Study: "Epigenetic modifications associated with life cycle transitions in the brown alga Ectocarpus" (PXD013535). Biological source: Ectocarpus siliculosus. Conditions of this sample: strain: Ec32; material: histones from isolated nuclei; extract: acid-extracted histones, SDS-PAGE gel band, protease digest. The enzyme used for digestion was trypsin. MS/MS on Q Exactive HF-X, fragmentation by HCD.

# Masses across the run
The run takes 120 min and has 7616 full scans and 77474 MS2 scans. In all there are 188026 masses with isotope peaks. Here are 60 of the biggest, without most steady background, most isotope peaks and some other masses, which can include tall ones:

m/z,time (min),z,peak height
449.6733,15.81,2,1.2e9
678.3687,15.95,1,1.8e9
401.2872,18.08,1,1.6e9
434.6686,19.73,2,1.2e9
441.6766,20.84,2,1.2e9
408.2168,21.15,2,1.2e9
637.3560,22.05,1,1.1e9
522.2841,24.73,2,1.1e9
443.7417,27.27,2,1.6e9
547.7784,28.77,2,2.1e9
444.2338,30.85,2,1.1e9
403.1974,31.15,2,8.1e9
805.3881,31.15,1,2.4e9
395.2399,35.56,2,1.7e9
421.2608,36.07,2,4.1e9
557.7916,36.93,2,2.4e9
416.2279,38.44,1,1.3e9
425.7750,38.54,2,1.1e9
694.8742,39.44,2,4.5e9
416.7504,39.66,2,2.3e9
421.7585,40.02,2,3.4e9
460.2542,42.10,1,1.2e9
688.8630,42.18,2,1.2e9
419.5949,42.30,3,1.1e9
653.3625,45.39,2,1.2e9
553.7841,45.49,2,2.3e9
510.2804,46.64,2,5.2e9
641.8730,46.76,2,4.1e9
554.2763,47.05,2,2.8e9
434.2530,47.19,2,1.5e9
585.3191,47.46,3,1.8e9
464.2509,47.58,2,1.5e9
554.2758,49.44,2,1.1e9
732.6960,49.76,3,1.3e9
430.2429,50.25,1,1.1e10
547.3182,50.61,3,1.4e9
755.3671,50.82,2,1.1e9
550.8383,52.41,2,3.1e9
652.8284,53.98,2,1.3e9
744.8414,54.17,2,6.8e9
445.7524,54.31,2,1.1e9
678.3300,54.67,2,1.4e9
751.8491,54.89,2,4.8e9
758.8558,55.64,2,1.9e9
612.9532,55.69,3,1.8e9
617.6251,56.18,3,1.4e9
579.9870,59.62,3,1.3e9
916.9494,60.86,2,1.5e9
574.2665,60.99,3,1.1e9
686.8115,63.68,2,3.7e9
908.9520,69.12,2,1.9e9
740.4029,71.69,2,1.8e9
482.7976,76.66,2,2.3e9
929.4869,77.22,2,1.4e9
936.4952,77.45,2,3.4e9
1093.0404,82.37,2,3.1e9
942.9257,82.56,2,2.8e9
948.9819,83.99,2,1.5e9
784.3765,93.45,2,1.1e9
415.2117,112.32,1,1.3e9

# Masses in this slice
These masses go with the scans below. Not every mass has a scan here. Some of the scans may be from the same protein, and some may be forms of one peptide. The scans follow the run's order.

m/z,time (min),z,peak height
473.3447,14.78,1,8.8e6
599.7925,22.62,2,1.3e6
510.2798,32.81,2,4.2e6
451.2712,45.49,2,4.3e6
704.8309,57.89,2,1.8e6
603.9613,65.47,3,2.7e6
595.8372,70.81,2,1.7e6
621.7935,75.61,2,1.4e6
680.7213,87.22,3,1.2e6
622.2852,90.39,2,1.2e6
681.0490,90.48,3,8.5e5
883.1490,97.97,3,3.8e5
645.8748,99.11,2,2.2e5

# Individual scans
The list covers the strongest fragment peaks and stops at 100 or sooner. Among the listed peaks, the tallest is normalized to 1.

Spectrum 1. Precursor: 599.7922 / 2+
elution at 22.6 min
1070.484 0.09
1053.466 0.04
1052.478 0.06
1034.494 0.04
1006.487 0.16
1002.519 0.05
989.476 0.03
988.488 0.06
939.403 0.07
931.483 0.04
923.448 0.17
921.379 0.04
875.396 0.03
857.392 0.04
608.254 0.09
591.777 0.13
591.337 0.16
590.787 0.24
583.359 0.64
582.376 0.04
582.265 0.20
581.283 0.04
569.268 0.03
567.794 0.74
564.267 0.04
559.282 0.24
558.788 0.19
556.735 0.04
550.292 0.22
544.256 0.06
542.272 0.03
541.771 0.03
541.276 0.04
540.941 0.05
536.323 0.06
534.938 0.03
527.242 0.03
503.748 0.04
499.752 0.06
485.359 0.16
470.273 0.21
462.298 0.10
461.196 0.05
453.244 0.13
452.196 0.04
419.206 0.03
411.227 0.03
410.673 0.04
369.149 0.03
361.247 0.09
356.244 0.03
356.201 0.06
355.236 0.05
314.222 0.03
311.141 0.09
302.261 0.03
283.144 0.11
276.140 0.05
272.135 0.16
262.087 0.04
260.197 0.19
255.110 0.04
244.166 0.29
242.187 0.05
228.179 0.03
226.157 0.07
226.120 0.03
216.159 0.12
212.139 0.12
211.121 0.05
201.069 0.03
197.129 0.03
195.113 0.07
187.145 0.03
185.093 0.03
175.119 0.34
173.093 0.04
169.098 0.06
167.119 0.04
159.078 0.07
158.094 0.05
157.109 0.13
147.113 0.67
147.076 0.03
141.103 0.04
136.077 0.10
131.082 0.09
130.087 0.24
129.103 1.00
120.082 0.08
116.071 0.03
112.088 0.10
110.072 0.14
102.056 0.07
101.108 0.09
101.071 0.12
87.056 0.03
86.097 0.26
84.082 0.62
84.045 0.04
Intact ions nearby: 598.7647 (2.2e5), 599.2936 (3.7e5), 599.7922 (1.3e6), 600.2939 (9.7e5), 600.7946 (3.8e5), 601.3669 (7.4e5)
Candidate peptides: unassigned

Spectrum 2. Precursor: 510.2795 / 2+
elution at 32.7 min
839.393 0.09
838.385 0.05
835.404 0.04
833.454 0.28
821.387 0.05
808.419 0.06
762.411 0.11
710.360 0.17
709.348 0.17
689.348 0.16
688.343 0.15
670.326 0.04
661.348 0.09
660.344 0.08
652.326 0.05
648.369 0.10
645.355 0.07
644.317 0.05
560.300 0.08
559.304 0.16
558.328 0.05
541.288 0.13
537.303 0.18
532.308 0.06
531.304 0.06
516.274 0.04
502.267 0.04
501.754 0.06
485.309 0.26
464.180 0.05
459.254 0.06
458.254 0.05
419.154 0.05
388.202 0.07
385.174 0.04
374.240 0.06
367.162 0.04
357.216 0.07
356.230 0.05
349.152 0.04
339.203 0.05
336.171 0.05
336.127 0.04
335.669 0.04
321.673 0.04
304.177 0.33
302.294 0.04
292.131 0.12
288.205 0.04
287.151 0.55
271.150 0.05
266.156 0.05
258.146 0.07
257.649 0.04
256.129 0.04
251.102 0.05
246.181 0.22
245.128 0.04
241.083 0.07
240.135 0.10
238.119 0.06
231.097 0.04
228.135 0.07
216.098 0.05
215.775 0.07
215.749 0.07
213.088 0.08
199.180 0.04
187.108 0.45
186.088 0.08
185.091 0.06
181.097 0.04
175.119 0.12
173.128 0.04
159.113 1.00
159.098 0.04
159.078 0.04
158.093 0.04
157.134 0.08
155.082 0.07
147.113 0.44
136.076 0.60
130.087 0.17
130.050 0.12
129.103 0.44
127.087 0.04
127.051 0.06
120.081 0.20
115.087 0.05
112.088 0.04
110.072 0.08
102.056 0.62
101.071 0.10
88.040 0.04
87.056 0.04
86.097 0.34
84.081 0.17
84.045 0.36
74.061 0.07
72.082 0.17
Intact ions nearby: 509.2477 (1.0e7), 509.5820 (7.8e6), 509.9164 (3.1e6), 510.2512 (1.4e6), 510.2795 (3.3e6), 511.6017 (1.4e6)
Candidate peptides:
1. SVANYPAAVK - 99%
Marked peaks: 159.113 a2 | 136.076 Y immonium | 187.108 b2 | 129.103 y1-H2O | 147.113 y1 | 833.454 y8 | 485.309 y5 | 246.181 y2 | 72.082 V immonium | 84.081 K-NH3 immonium | 130.087 y1-NH3 | 762.411 y7 | 648.369 y6 | 240.135 b3-H2O | 258.146 b3 | 458.254 y9-NH3++ | 339.203 int PAAV | 87.056 N immonium | 349.152 int ANY
Another precursor seems to contribute: FRPGTEEGDYQVK/3 at m/z 509.25, with 304.177 b2 | 374.240 y3 | 537.303 y4 | 652.326 y5 | 688.343 b6 | 709.348 y6

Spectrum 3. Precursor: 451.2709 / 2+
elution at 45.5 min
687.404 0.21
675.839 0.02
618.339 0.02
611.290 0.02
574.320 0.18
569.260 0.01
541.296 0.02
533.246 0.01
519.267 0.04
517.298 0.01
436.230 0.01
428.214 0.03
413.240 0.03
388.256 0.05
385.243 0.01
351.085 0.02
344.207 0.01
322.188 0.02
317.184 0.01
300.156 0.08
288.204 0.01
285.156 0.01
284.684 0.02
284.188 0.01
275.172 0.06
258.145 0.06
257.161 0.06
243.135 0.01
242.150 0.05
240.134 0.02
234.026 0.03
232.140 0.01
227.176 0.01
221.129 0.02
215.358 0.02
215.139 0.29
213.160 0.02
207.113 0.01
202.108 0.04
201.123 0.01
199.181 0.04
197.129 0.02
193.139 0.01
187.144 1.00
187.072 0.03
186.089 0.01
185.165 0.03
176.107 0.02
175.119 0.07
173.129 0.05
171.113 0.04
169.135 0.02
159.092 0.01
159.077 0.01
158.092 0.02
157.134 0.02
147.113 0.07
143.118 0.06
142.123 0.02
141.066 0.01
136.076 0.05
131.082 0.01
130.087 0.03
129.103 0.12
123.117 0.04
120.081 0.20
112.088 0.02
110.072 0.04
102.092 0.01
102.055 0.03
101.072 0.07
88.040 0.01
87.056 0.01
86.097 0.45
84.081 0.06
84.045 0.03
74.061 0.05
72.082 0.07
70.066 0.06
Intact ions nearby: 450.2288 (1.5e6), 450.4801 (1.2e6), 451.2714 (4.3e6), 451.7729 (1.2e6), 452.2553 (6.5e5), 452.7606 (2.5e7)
Candidate peptides:
1. TLIGELQK - 99%
Marked peaks: 187.144 a2 | 86.097 L/I immonium | 215.139 b2 | 687.404 y6 | 574.320 y5 | 129.103 y1-H2O | 300.156 int IGE | 101.072 Q immonium | 147.113 y1 | 84.081 K-NH3 immonium | 275.172 y2 | 143.118 int IG-CO | 258.145 y2-NH3 | 257.161 y2-H2O | 74.061 a1 | 388.256 y3 | 242.150 int LQ | 199.181 int LI-CO | 171.113 int IG | 84.045 E-H2O immonium | 130.087 y1-NH3 | 413.240 int LIGE | 102.055 E immonium | 187.072 int GE | 428.214 int GELQ | 197.129 b2-H2O | 344.207 y6++ | 243.135 int EL | 517.298 y4 | 385.243 b4 | 227.176 int LI | 159.077 int GE-CO

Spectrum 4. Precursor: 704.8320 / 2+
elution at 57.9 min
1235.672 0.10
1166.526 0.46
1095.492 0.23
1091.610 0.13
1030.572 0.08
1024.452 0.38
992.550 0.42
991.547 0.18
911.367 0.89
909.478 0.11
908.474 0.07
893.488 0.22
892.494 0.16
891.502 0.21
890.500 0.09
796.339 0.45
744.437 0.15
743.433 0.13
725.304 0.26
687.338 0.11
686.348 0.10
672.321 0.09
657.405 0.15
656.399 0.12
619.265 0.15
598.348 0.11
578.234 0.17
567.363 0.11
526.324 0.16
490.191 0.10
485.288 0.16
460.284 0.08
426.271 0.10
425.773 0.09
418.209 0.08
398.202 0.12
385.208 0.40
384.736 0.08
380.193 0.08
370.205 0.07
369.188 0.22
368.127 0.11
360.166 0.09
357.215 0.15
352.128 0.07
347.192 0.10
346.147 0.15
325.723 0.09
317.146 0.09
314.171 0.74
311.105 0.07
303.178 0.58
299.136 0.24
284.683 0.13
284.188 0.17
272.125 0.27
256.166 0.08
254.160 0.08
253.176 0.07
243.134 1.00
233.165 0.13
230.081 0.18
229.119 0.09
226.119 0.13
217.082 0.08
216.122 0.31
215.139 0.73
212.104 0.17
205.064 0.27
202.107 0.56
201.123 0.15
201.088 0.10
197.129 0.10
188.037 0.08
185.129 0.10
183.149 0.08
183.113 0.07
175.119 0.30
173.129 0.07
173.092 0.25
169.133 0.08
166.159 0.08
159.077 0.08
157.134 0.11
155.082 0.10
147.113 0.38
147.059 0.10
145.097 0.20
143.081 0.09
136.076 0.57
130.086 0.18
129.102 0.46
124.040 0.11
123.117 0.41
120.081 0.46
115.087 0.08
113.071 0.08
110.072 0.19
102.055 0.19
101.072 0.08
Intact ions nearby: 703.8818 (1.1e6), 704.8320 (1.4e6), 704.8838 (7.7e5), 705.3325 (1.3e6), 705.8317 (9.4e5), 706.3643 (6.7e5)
Candidate peptides:
1. IEAAIDAFC(cam)DQR - 99%
Marked peaks: 243.134 b2 | 911.367 y7 | 314.171 b3 | 215.139 a2 | 303.178 y2 | 1166.526 y10 | 120.081 F immonium | 796.339 y6 | 385.208 b4 | 1024.452 y8 | 175.119 y1 | 272.125 int EAA | 725.304 y5 | 1095.492 y9 | 102.055 E immonium | 578.234 y4 | 357.215 a4 | 256.166 int AAI | 418.209 y3 | 101.072 Q immonium

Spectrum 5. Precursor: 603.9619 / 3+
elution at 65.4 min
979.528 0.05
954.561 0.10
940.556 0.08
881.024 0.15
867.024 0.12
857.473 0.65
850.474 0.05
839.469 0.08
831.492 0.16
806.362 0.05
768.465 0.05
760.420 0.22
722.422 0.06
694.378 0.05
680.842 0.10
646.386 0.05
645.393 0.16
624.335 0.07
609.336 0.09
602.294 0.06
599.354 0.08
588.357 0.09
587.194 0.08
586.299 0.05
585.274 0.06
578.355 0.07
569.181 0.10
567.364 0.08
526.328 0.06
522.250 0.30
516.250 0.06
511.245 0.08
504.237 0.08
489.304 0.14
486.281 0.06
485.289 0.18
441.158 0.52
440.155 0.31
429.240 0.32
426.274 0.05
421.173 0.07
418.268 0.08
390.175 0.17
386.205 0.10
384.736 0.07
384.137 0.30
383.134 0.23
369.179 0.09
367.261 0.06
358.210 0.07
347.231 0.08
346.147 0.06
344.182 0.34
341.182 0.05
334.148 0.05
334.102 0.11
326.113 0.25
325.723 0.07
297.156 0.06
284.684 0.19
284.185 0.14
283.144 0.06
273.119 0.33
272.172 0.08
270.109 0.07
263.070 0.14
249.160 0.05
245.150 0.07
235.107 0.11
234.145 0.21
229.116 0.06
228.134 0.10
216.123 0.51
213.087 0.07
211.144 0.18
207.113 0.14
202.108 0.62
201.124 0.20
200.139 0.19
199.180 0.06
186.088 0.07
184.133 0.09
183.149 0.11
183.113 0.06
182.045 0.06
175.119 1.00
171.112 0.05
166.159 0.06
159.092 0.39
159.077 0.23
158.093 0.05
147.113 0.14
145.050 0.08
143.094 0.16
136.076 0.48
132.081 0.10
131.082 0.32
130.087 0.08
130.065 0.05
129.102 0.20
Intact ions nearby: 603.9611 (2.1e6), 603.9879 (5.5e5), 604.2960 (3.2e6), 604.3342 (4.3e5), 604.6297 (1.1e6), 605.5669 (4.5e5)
Candidate peptides: no peptide assigned

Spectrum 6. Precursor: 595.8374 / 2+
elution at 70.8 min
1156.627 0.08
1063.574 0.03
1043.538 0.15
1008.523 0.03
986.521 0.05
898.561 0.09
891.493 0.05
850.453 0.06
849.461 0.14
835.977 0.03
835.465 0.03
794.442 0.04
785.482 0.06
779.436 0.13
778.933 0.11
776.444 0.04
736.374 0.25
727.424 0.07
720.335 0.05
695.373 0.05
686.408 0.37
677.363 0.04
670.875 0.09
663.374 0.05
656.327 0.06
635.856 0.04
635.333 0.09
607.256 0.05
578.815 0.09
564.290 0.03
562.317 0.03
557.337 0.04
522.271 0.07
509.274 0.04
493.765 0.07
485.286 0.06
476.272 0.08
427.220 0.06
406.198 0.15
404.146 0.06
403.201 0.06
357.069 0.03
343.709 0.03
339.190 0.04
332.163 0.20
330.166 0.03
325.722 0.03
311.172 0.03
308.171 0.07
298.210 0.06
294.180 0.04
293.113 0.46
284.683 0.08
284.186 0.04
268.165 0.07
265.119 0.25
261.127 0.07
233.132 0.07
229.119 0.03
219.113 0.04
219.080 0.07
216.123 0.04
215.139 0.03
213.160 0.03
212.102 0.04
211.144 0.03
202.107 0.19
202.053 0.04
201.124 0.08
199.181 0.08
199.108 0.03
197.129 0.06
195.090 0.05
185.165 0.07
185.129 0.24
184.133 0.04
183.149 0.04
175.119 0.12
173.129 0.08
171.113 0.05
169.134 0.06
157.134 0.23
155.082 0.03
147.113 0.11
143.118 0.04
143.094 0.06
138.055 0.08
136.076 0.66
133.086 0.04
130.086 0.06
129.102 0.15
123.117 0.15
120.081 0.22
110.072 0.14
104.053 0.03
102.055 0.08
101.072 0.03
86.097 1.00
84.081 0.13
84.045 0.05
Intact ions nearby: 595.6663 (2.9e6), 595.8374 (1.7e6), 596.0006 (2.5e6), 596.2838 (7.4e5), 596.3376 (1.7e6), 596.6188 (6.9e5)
Candidate peptides:
1. YELVPLSELK - 99%
Marked peaks: 86.097 L/I immonium | 136.076 Y immonium | 293.113 b2 | 686.408 y6 | 265.119 a2 | 129.102 y1-H2O | 406.198 b3 | 84.081 K-NH3 immonium | 147.113 y1 | 898.561 y8 | 476.272 y4 | 102.055 E immonium | 427.220 int PLSE | 130.086 y1-NH3 | 785.482 y7 | 84.045 E-H2O immonium | 343.709 y6++ | 330.166 int LSE
Another precursor seems to contribute: IAM(ox)LAILGHITAQNFR/3 at m/z 595.67, with 175.119 y1 | 185.129 b2 | 332.163 b3 | 564.290 y4 | 736.374 y6 | 849.461 y7 | 986.521 y8 | 1043.538 y9 | 1156.627 y10

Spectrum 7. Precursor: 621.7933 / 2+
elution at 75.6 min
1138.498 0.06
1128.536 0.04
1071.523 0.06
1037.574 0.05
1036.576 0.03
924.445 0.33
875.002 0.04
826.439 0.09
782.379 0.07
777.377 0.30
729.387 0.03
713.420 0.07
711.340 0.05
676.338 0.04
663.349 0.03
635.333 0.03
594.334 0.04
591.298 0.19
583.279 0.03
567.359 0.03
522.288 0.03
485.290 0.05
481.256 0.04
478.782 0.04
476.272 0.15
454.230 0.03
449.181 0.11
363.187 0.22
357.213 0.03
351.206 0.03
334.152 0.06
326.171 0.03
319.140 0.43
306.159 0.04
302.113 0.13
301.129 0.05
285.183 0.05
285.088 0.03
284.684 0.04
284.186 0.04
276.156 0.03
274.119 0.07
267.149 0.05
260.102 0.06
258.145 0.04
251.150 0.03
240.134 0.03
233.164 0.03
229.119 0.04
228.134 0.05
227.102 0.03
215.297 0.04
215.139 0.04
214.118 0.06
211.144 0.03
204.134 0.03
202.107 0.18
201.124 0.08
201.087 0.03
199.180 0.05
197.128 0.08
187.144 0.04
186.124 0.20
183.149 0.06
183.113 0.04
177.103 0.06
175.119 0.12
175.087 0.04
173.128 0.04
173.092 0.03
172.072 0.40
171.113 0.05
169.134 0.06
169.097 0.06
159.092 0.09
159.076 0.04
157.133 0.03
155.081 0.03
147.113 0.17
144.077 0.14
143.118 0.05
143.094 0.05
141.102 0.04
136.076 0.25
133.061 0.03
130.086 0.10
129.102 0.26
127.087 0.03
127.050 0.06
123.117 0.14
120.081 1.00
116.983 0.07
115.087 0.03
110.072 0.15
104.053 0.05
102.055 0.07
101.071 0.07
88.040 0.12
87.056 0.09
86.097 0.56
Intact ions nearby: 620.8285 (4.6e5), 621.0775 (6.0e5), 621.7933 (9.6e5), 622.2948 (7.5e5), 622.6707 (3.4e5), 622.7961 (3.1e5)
Candidate peptides:
1. NGFFWDISEK - 99%
Marked peaks: 120.081 F immonium | 86.097 L/I immonium | 319.140 b3 | 172.072 b2 | 924.445 y7 | 777.377 y6 | 129.102 y1-H2O | 363.187 y3 | 591.298 y5 | 147.113 y1 | 476.272 y4 | 144.077 a2 | 302.113 b3-NH3 | 88.040 D immonium | 449.181 b4-NH3 | 130.086 y1-NH3 | 159.092 W immonium | 87.056 a1 | 201.124 int IS | 102.055 E immonium | 1071.523 y8 | 301.129 b3-H2O | 258.145 y2-H2O | 173.128 int IS-CO | 1128.536 y9 | 183.113 int IS-H2O | 229.119 int DI | 276.156 y2

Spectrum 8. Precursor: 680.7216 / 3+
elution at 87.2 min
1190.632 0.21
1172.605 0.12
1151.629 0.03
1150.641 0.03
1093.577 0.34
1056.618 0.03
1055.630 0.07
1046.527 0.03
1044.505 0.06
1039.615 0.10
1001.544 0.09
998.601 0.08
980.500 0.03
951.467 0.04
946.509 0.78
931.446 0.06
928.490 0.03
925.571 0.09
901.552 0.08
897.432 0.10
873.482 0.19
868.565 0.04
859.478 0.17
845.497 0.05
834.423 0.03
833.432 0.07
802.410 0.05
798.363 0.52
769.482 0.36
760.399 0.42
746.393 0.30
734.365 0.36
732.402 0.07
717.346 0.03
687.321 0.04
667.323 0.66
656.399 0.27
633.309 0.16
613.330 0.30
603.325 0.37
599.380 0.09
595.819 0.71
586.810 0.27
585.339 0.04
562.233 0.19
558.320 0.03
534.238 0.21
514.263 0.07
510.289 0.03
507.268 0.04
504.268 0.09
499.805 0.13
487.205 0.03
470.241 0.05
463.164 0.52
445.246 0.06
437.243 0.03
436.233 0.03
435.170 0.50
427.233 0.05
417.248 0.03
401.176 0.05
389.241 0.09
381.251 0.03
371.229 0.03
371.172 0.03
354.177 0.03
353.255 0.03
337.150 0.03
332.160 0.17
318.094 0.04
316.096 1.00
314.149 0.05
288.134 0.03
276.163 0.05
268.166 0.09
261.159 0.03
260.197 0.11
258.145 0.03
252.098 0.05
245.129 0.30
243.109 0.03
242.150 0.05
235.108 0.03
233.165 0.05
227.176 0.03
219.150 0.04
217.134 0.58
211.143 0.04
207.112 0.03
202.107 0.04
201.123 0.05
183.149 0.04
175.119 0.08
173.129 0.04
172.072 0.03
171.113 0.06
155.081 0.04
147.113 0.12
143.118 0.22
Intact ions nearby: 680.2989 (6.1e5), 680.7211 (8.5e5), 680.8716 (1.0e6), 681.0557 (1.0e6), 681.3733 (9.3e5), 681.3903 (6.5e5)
Candidate peptides:
1. REDLVFLQNGVLGPLLEK - 99%
Marked peaks: 760.399 b6 | 769.482 y7 | 613.330 b5 | 656.399 y6 | 586.810 b10++ | 873.482 b7 | 147.113 y1 | 1172.605 b10 | 1039.615 y10 | 1001.544 b8 | 925.571 y9 | 389.241 y3 | 599.380 y5 | 514.263 b4 | 732.402 a6 | 401.176 b3 | 585.339 a5 | 1150.641 y11-NH3 | 258.145 y2-H2O | 371.229 y3-H2O | 381.251 int LGPL | 437.243 b7++
Another precursor seems to contribute: GLPFSLLEDEIK/2 at m/z 680.87, with 171.113 b2 | 260.197 y2 | 268.166 b3 | 504.268 y4 | 633.309 y5 | 746.393 y6 | 859.478 y7 | 946.509 y8 | 1093.577 y9 | 1190.632 y10

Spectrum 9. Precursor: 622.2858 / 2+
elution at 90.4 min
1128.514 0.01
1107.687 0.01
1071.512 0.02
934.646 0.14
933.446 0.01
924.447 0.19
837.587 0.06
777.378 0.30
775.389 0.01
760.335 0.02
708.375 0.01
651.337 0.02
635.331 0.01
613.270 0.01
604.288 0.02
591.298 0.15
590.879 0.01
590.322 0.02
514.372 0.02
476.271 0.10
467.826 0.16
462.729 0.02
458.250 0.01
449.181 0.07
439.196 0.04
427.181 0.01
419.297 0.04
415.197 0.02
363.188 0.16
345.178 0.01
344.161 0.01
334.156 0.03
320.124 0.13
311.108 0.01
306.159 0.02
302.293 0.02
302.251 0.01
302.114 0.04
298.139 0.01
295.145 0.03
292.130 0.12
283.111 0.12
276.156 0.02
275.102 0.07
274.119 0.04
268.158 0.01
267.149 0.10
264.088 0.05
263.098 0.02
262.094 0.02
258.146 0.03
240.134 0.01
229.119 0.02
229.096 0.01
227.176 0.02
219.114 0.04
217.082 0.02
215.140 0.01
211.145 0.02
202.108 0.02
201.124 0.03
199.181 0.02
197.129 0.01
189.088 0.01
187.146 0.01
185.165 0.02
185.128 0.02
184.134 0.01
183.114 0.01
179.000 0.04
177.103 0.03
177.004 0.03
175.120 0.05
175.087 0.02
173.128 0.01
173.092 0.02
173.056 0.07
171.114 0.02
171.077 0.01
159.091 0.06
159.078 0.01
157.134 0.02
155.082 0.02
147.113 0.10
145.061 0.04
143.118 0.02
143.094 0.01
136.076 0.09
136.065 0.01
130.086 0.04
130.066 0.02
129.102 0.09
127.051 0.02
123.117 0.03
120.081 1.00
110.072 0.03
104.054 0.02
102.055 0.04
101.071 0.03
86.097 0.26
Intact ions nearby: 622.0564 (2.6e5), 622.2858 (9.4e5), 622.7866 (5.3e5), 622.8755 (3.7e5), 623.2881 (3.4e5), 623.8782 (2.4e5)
Relative to scan 7, this peptide measures about 0.98 Da heavier. Recurring here: that scan's y1, y2, y3, y4, y5, y6, y7 and y8. Shifted by that mass: scan 7's b2 to 173.056, b3 to 320.124.
Candidate peptides:
1. N(deam)GFFWDISEK - 98%
Marked peaks: 120.081 F immonium | 777.378 y6 | 86.097 L/I immonium | 924.447 y7 | 363.188 y3 | 591.298 y5 | 320.124 b3 | 292.130 a3 | 147.113 y1 | 267.149 int FF-CO | 476.271 y4 | 129.102 y1-H2O | 449.181 b4-H2O | 173.056 b2 | 159.091 W immonium | 302.114 b3-H2O | 130.086 y1-NH3 | 102.055 E immonium | 145.061 a2 | 258.146 y2-H2O | 334.156 int FW | 295.145 int FF | 201.124 int IS | 276.156 y2 | 306.159 int FW-CO | 462.729 y7++ | 415.197 int WDI | 229.119 int DI | 1071.512 y8 | 217.082 int SE | 345.178 y3-H2O | 173.128 int IS-CO | 183.114 int IS-H2O | 189.088 int SE-CO

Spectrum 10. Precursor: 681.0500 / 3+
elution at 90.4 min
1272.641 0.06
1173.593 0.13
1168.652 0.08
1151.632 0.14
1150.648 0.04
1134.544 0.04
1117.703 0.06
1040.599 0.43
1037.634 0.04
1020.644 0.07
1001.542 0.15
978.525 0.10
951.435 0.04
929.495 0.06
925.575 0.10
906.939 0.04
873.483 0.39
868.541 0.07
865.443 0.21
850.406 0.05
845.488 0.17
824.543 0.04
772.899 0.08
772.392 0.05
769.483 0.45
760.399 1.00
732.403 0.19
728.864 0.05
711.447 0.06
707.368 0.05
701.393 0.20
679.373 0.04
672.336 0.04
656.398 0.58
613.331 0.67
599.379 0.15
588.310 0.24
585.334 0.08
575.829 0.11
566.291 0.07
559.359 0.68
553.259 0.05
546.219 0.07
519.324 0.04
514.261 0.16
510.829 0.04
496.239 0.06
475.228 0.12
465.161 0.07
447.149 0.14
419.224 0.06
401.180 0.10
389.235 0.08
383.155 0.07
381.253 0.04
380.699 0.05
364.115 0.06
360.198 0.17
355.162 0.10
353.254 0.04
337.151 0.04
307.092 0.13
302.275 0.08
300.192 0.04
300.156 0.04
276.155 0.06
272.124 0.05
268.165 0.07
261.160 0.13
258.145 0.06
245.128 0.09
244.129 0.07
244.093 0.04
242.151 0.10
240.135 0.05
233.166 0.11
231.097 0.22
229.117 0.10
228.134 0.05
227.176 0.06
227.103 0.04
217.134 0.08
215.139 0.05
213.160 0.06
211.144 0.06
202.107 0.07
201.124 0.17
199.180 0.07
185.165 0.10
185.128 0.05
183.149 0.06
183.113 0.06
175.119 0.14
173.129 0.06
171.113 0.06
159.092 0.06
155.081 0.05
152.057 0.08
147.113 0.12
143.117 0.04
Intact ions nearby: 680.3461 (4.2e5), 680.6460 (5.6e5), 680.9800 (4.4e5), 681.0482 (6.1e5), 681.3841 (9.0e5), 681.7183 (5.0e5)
Against scan 8, the neutral mass is about 0.99 Da heavier. The peaks in common include that scan's b7, b8, y1, y3, y5, y6, y7 and y9. Shifted by that mass: scan 8's b10 to 1173.593, y10 to 1040.599.
Candidate peptides:
1. REDLVFLQN(deam)GVLGPLLEK - 99%
Marked peaks: 760.399 b6 | 613.331 b5 | 656.398 y6 | 769.483 y7 | 1040.599 y10 | 873.483 b7 | 732.403 a6 | 845.488 a7 | 201.124 int DL-CO | 514.261 b4 | 1001.542 b8 | 599.379 y5 | 1151.632 y11-NH3 | 261.160 int FL | 1173.593 b10 | 147.113 y1 | 233.166 int FL-CO | 575.829 y11-H2O++ | 242.151 int LQ | 229.117 int DL | 185.165 int LV-CO | 925.575 y9 | 401.180 b3 | 585.334 a5 | 1168.652 y11 | 389.235 y3 | 199.180 int LL-CO | 868.541 y8 | 268.165 int LGP | 171.113 int LG | 213.160 int LV | 276.155 y2 | 183.149 int PL-CO | 227.176 int LL | 258.145 y2-H2O | 211.144 int PL | 380.699 b6++ | 272.124 int N(deam)GV | 155.081 int GP | 143.117 int LG-CO | 244.093 int QN(deam) | 300.192 y5++ | 1150.648 y11-H2O | 381.253 int LGPL

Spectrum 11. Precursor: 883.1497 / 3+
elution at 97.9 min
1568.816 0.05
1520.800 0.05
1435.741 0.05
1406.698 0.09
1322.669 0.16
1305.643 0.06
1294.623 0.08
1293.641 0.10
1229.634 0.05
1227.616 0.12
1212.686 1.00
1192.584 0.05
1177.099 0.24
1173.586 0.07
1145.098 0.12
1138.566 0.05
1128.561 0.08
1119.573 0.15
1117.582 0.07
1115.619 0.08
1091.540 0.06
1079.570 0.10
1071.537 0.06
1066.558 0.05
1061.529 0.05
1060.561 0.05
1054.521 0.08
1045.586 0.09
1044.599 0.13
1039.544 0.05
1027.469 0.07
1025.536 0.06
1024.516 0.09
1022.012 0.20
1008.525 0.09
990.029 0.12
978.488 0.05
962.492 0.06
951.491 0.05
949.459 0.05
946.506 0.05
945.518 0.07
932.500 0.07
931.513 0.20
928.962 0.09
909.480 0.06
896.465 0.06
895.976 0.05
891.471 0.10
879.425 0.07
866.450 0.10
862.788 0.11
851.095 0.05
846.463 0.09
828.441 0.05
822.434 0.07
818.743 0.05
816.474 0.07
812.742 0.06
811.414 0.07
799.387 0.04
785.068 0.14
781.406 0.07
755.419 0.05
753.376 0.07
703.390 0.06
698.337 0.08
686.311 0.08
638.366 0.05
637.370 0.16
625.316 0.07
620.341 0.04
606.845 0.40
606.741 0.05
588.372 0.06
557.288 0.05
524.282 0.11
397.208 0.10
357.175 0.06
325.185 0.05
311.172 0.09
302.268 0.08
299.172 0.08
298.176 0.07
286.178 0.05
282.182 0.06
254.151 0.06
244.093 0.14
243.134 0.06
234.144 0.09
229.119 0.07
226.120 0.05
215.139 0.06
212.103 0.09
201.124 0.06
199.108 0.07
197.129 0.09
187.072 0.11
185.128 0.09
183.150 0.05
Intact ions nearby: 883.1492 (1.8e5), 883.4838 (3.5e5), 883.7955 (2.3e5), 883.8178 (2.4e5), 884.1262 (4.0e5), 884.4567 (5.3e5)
Candidate peptides:
1. IANPAGLGGASVAGEGIPAIDLDQLLSK - 99%
Marked peaks: 1212.686 y11 | 606.845 y11++ | 931.513 y8 | 1322.669 b16 | 637.370 b7 | 1119.573 b14-NH3 | 244.093 int GEG | 1044.599 y9 | 524.282 b6 | 891.471 b11-H2O | 397.208 int EGIP | 1079.570 b13 | 234.144 y2 | 185.128 b2 | 1115.619 y10 | 299.172 b3 | 822.434 b10 | 816.474 y7 | 625.316 int PAIDLD | 1305.643 b16-NH3 | 588.372 y5 | 703.390 y6 | 909.480 b11 | 357.175 int LDQ | 282.182 int IPA | 286.178 y5-NH3++ | 1435.741 b17 | 226.120 int PAG | 620.341 b7-NH3

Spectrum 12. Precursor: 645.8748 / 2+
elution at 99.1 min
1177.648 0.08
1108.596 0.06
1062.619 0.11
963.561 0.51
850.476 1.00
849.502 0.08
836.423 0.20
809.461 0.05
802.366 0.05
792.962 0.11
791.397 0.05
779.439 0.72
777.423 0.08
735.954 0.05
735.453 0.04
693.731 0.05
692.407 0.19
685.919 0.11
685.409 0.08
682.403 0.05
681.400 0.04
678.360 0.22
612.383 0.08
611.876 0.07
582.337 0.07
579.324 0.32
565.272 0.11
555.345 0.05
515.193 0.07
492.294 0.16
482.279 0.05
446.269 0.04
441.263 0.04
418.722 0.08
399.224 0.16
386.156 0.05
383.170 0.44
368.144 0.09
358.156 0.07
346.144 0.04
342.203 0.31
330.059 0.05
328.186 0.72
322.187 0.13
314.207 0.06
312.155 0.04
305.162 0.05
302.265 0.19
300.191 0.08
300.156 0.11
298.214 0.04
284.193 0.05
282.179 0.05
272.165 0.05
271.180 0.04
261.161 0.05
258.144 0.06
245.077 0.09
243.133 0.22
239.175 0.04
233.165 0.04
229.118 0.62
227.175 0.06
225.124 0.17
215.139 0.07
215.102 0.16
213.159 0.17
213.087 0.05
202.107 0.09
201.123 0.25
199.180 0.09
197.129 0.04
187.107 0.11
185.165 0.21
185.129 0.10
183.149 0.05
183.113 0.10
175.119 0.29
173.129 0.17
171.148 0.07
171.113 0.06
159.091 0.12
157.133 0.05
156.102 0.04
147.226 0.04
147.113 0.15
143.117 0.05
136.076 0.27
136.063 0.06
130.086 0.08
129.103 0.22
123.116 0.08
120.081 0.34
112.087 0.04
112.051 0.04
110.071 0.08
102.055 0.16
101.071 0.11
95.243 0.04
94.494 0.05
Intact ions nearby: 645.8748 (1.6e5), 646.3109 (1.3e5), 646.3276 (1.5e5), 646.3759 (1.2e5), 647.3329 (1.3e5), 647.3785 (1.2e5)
Candidate peptides:
1. IDVLASLSGIFR - 99%
Marked peaks: 850.476 y8 | 779.439 y7 | 328.186 b3 | 229.118 b2 | 963.561 y9 | 120.081 F immonium | 579.324 y5 | 175.119 y1 | 201.123 a2 | 185.165 int VL-CO | 692.407 y6 | 213.159 int VL | 215.102 int DV | 399.224 int DVLA | 492.294 y4 | 322.187 y2 | 1062.619 y10 | 187.107 int DV-CO | 185.129 int LA | 1177.648 y11 | 300.191 a3 | 171.113 int GI | 258.144 int LSG | 261.161 int IF | 143.117 int GI-CO | 305.162 y2-NH3 | 157.133 int LA-CO | 482.279 y9++ | 233.165 int IF-CO | 112.087 R-NH3 immonium

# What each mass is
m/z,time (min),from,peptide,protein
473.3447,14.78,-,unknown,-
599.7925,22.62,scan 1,unknown,-
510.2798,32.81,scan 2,SVANYPAAVK,Uncharacterized protein (D8LN64)
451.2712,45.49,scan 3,TLIGELQK,Uncharacterized protein (D8LN64)
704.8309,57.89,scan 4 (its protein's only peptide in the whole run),IEAAIDAFC(cam)DQR,Mesencephalic astrocyte-derived neurotrophic factor homolog (D8LUC3) (rests on one peptide)
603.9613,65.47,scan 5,unknown,-
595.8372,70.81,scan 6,YELVPLSELK,CHLH2
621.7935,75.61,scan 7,NGFFWDISEK,Uncharacterized protein (D8LN64)
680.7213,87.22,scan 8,REDLVFLQNGVLGPLLEK,Uncharacterized protein (D8LN64)
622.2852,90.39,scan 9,N(deam)GFFWDISEK,Uncharacterized protein (D8LN64)
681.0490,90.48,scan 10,REDLVFLQN(deam)GVLGPLLEK,Uncharacterized protein (D8LN64)
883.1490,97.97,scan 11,IANPAGLGGASVAGEGIPAIDLDQLLSK,CHLH2
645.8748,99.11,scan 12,IDVLASLSGIFR,CHLH2

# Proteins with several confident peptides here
- Scans 2, 3, 7, 8, 9 and 10: 4 peptides of Uncharacterized protein (Esi_0043_0109, D8LN64). These scans cover residues 113-130, 232-239, 263-272 and 278-287 of its 315 residues.
- Scans 6, 11 and 12: 3 peptides of magnesium chelatase (CHLH2, D7G575). These scans cover residues 565-592, 1095-1104 and 1108-1119 of its 1442 residues.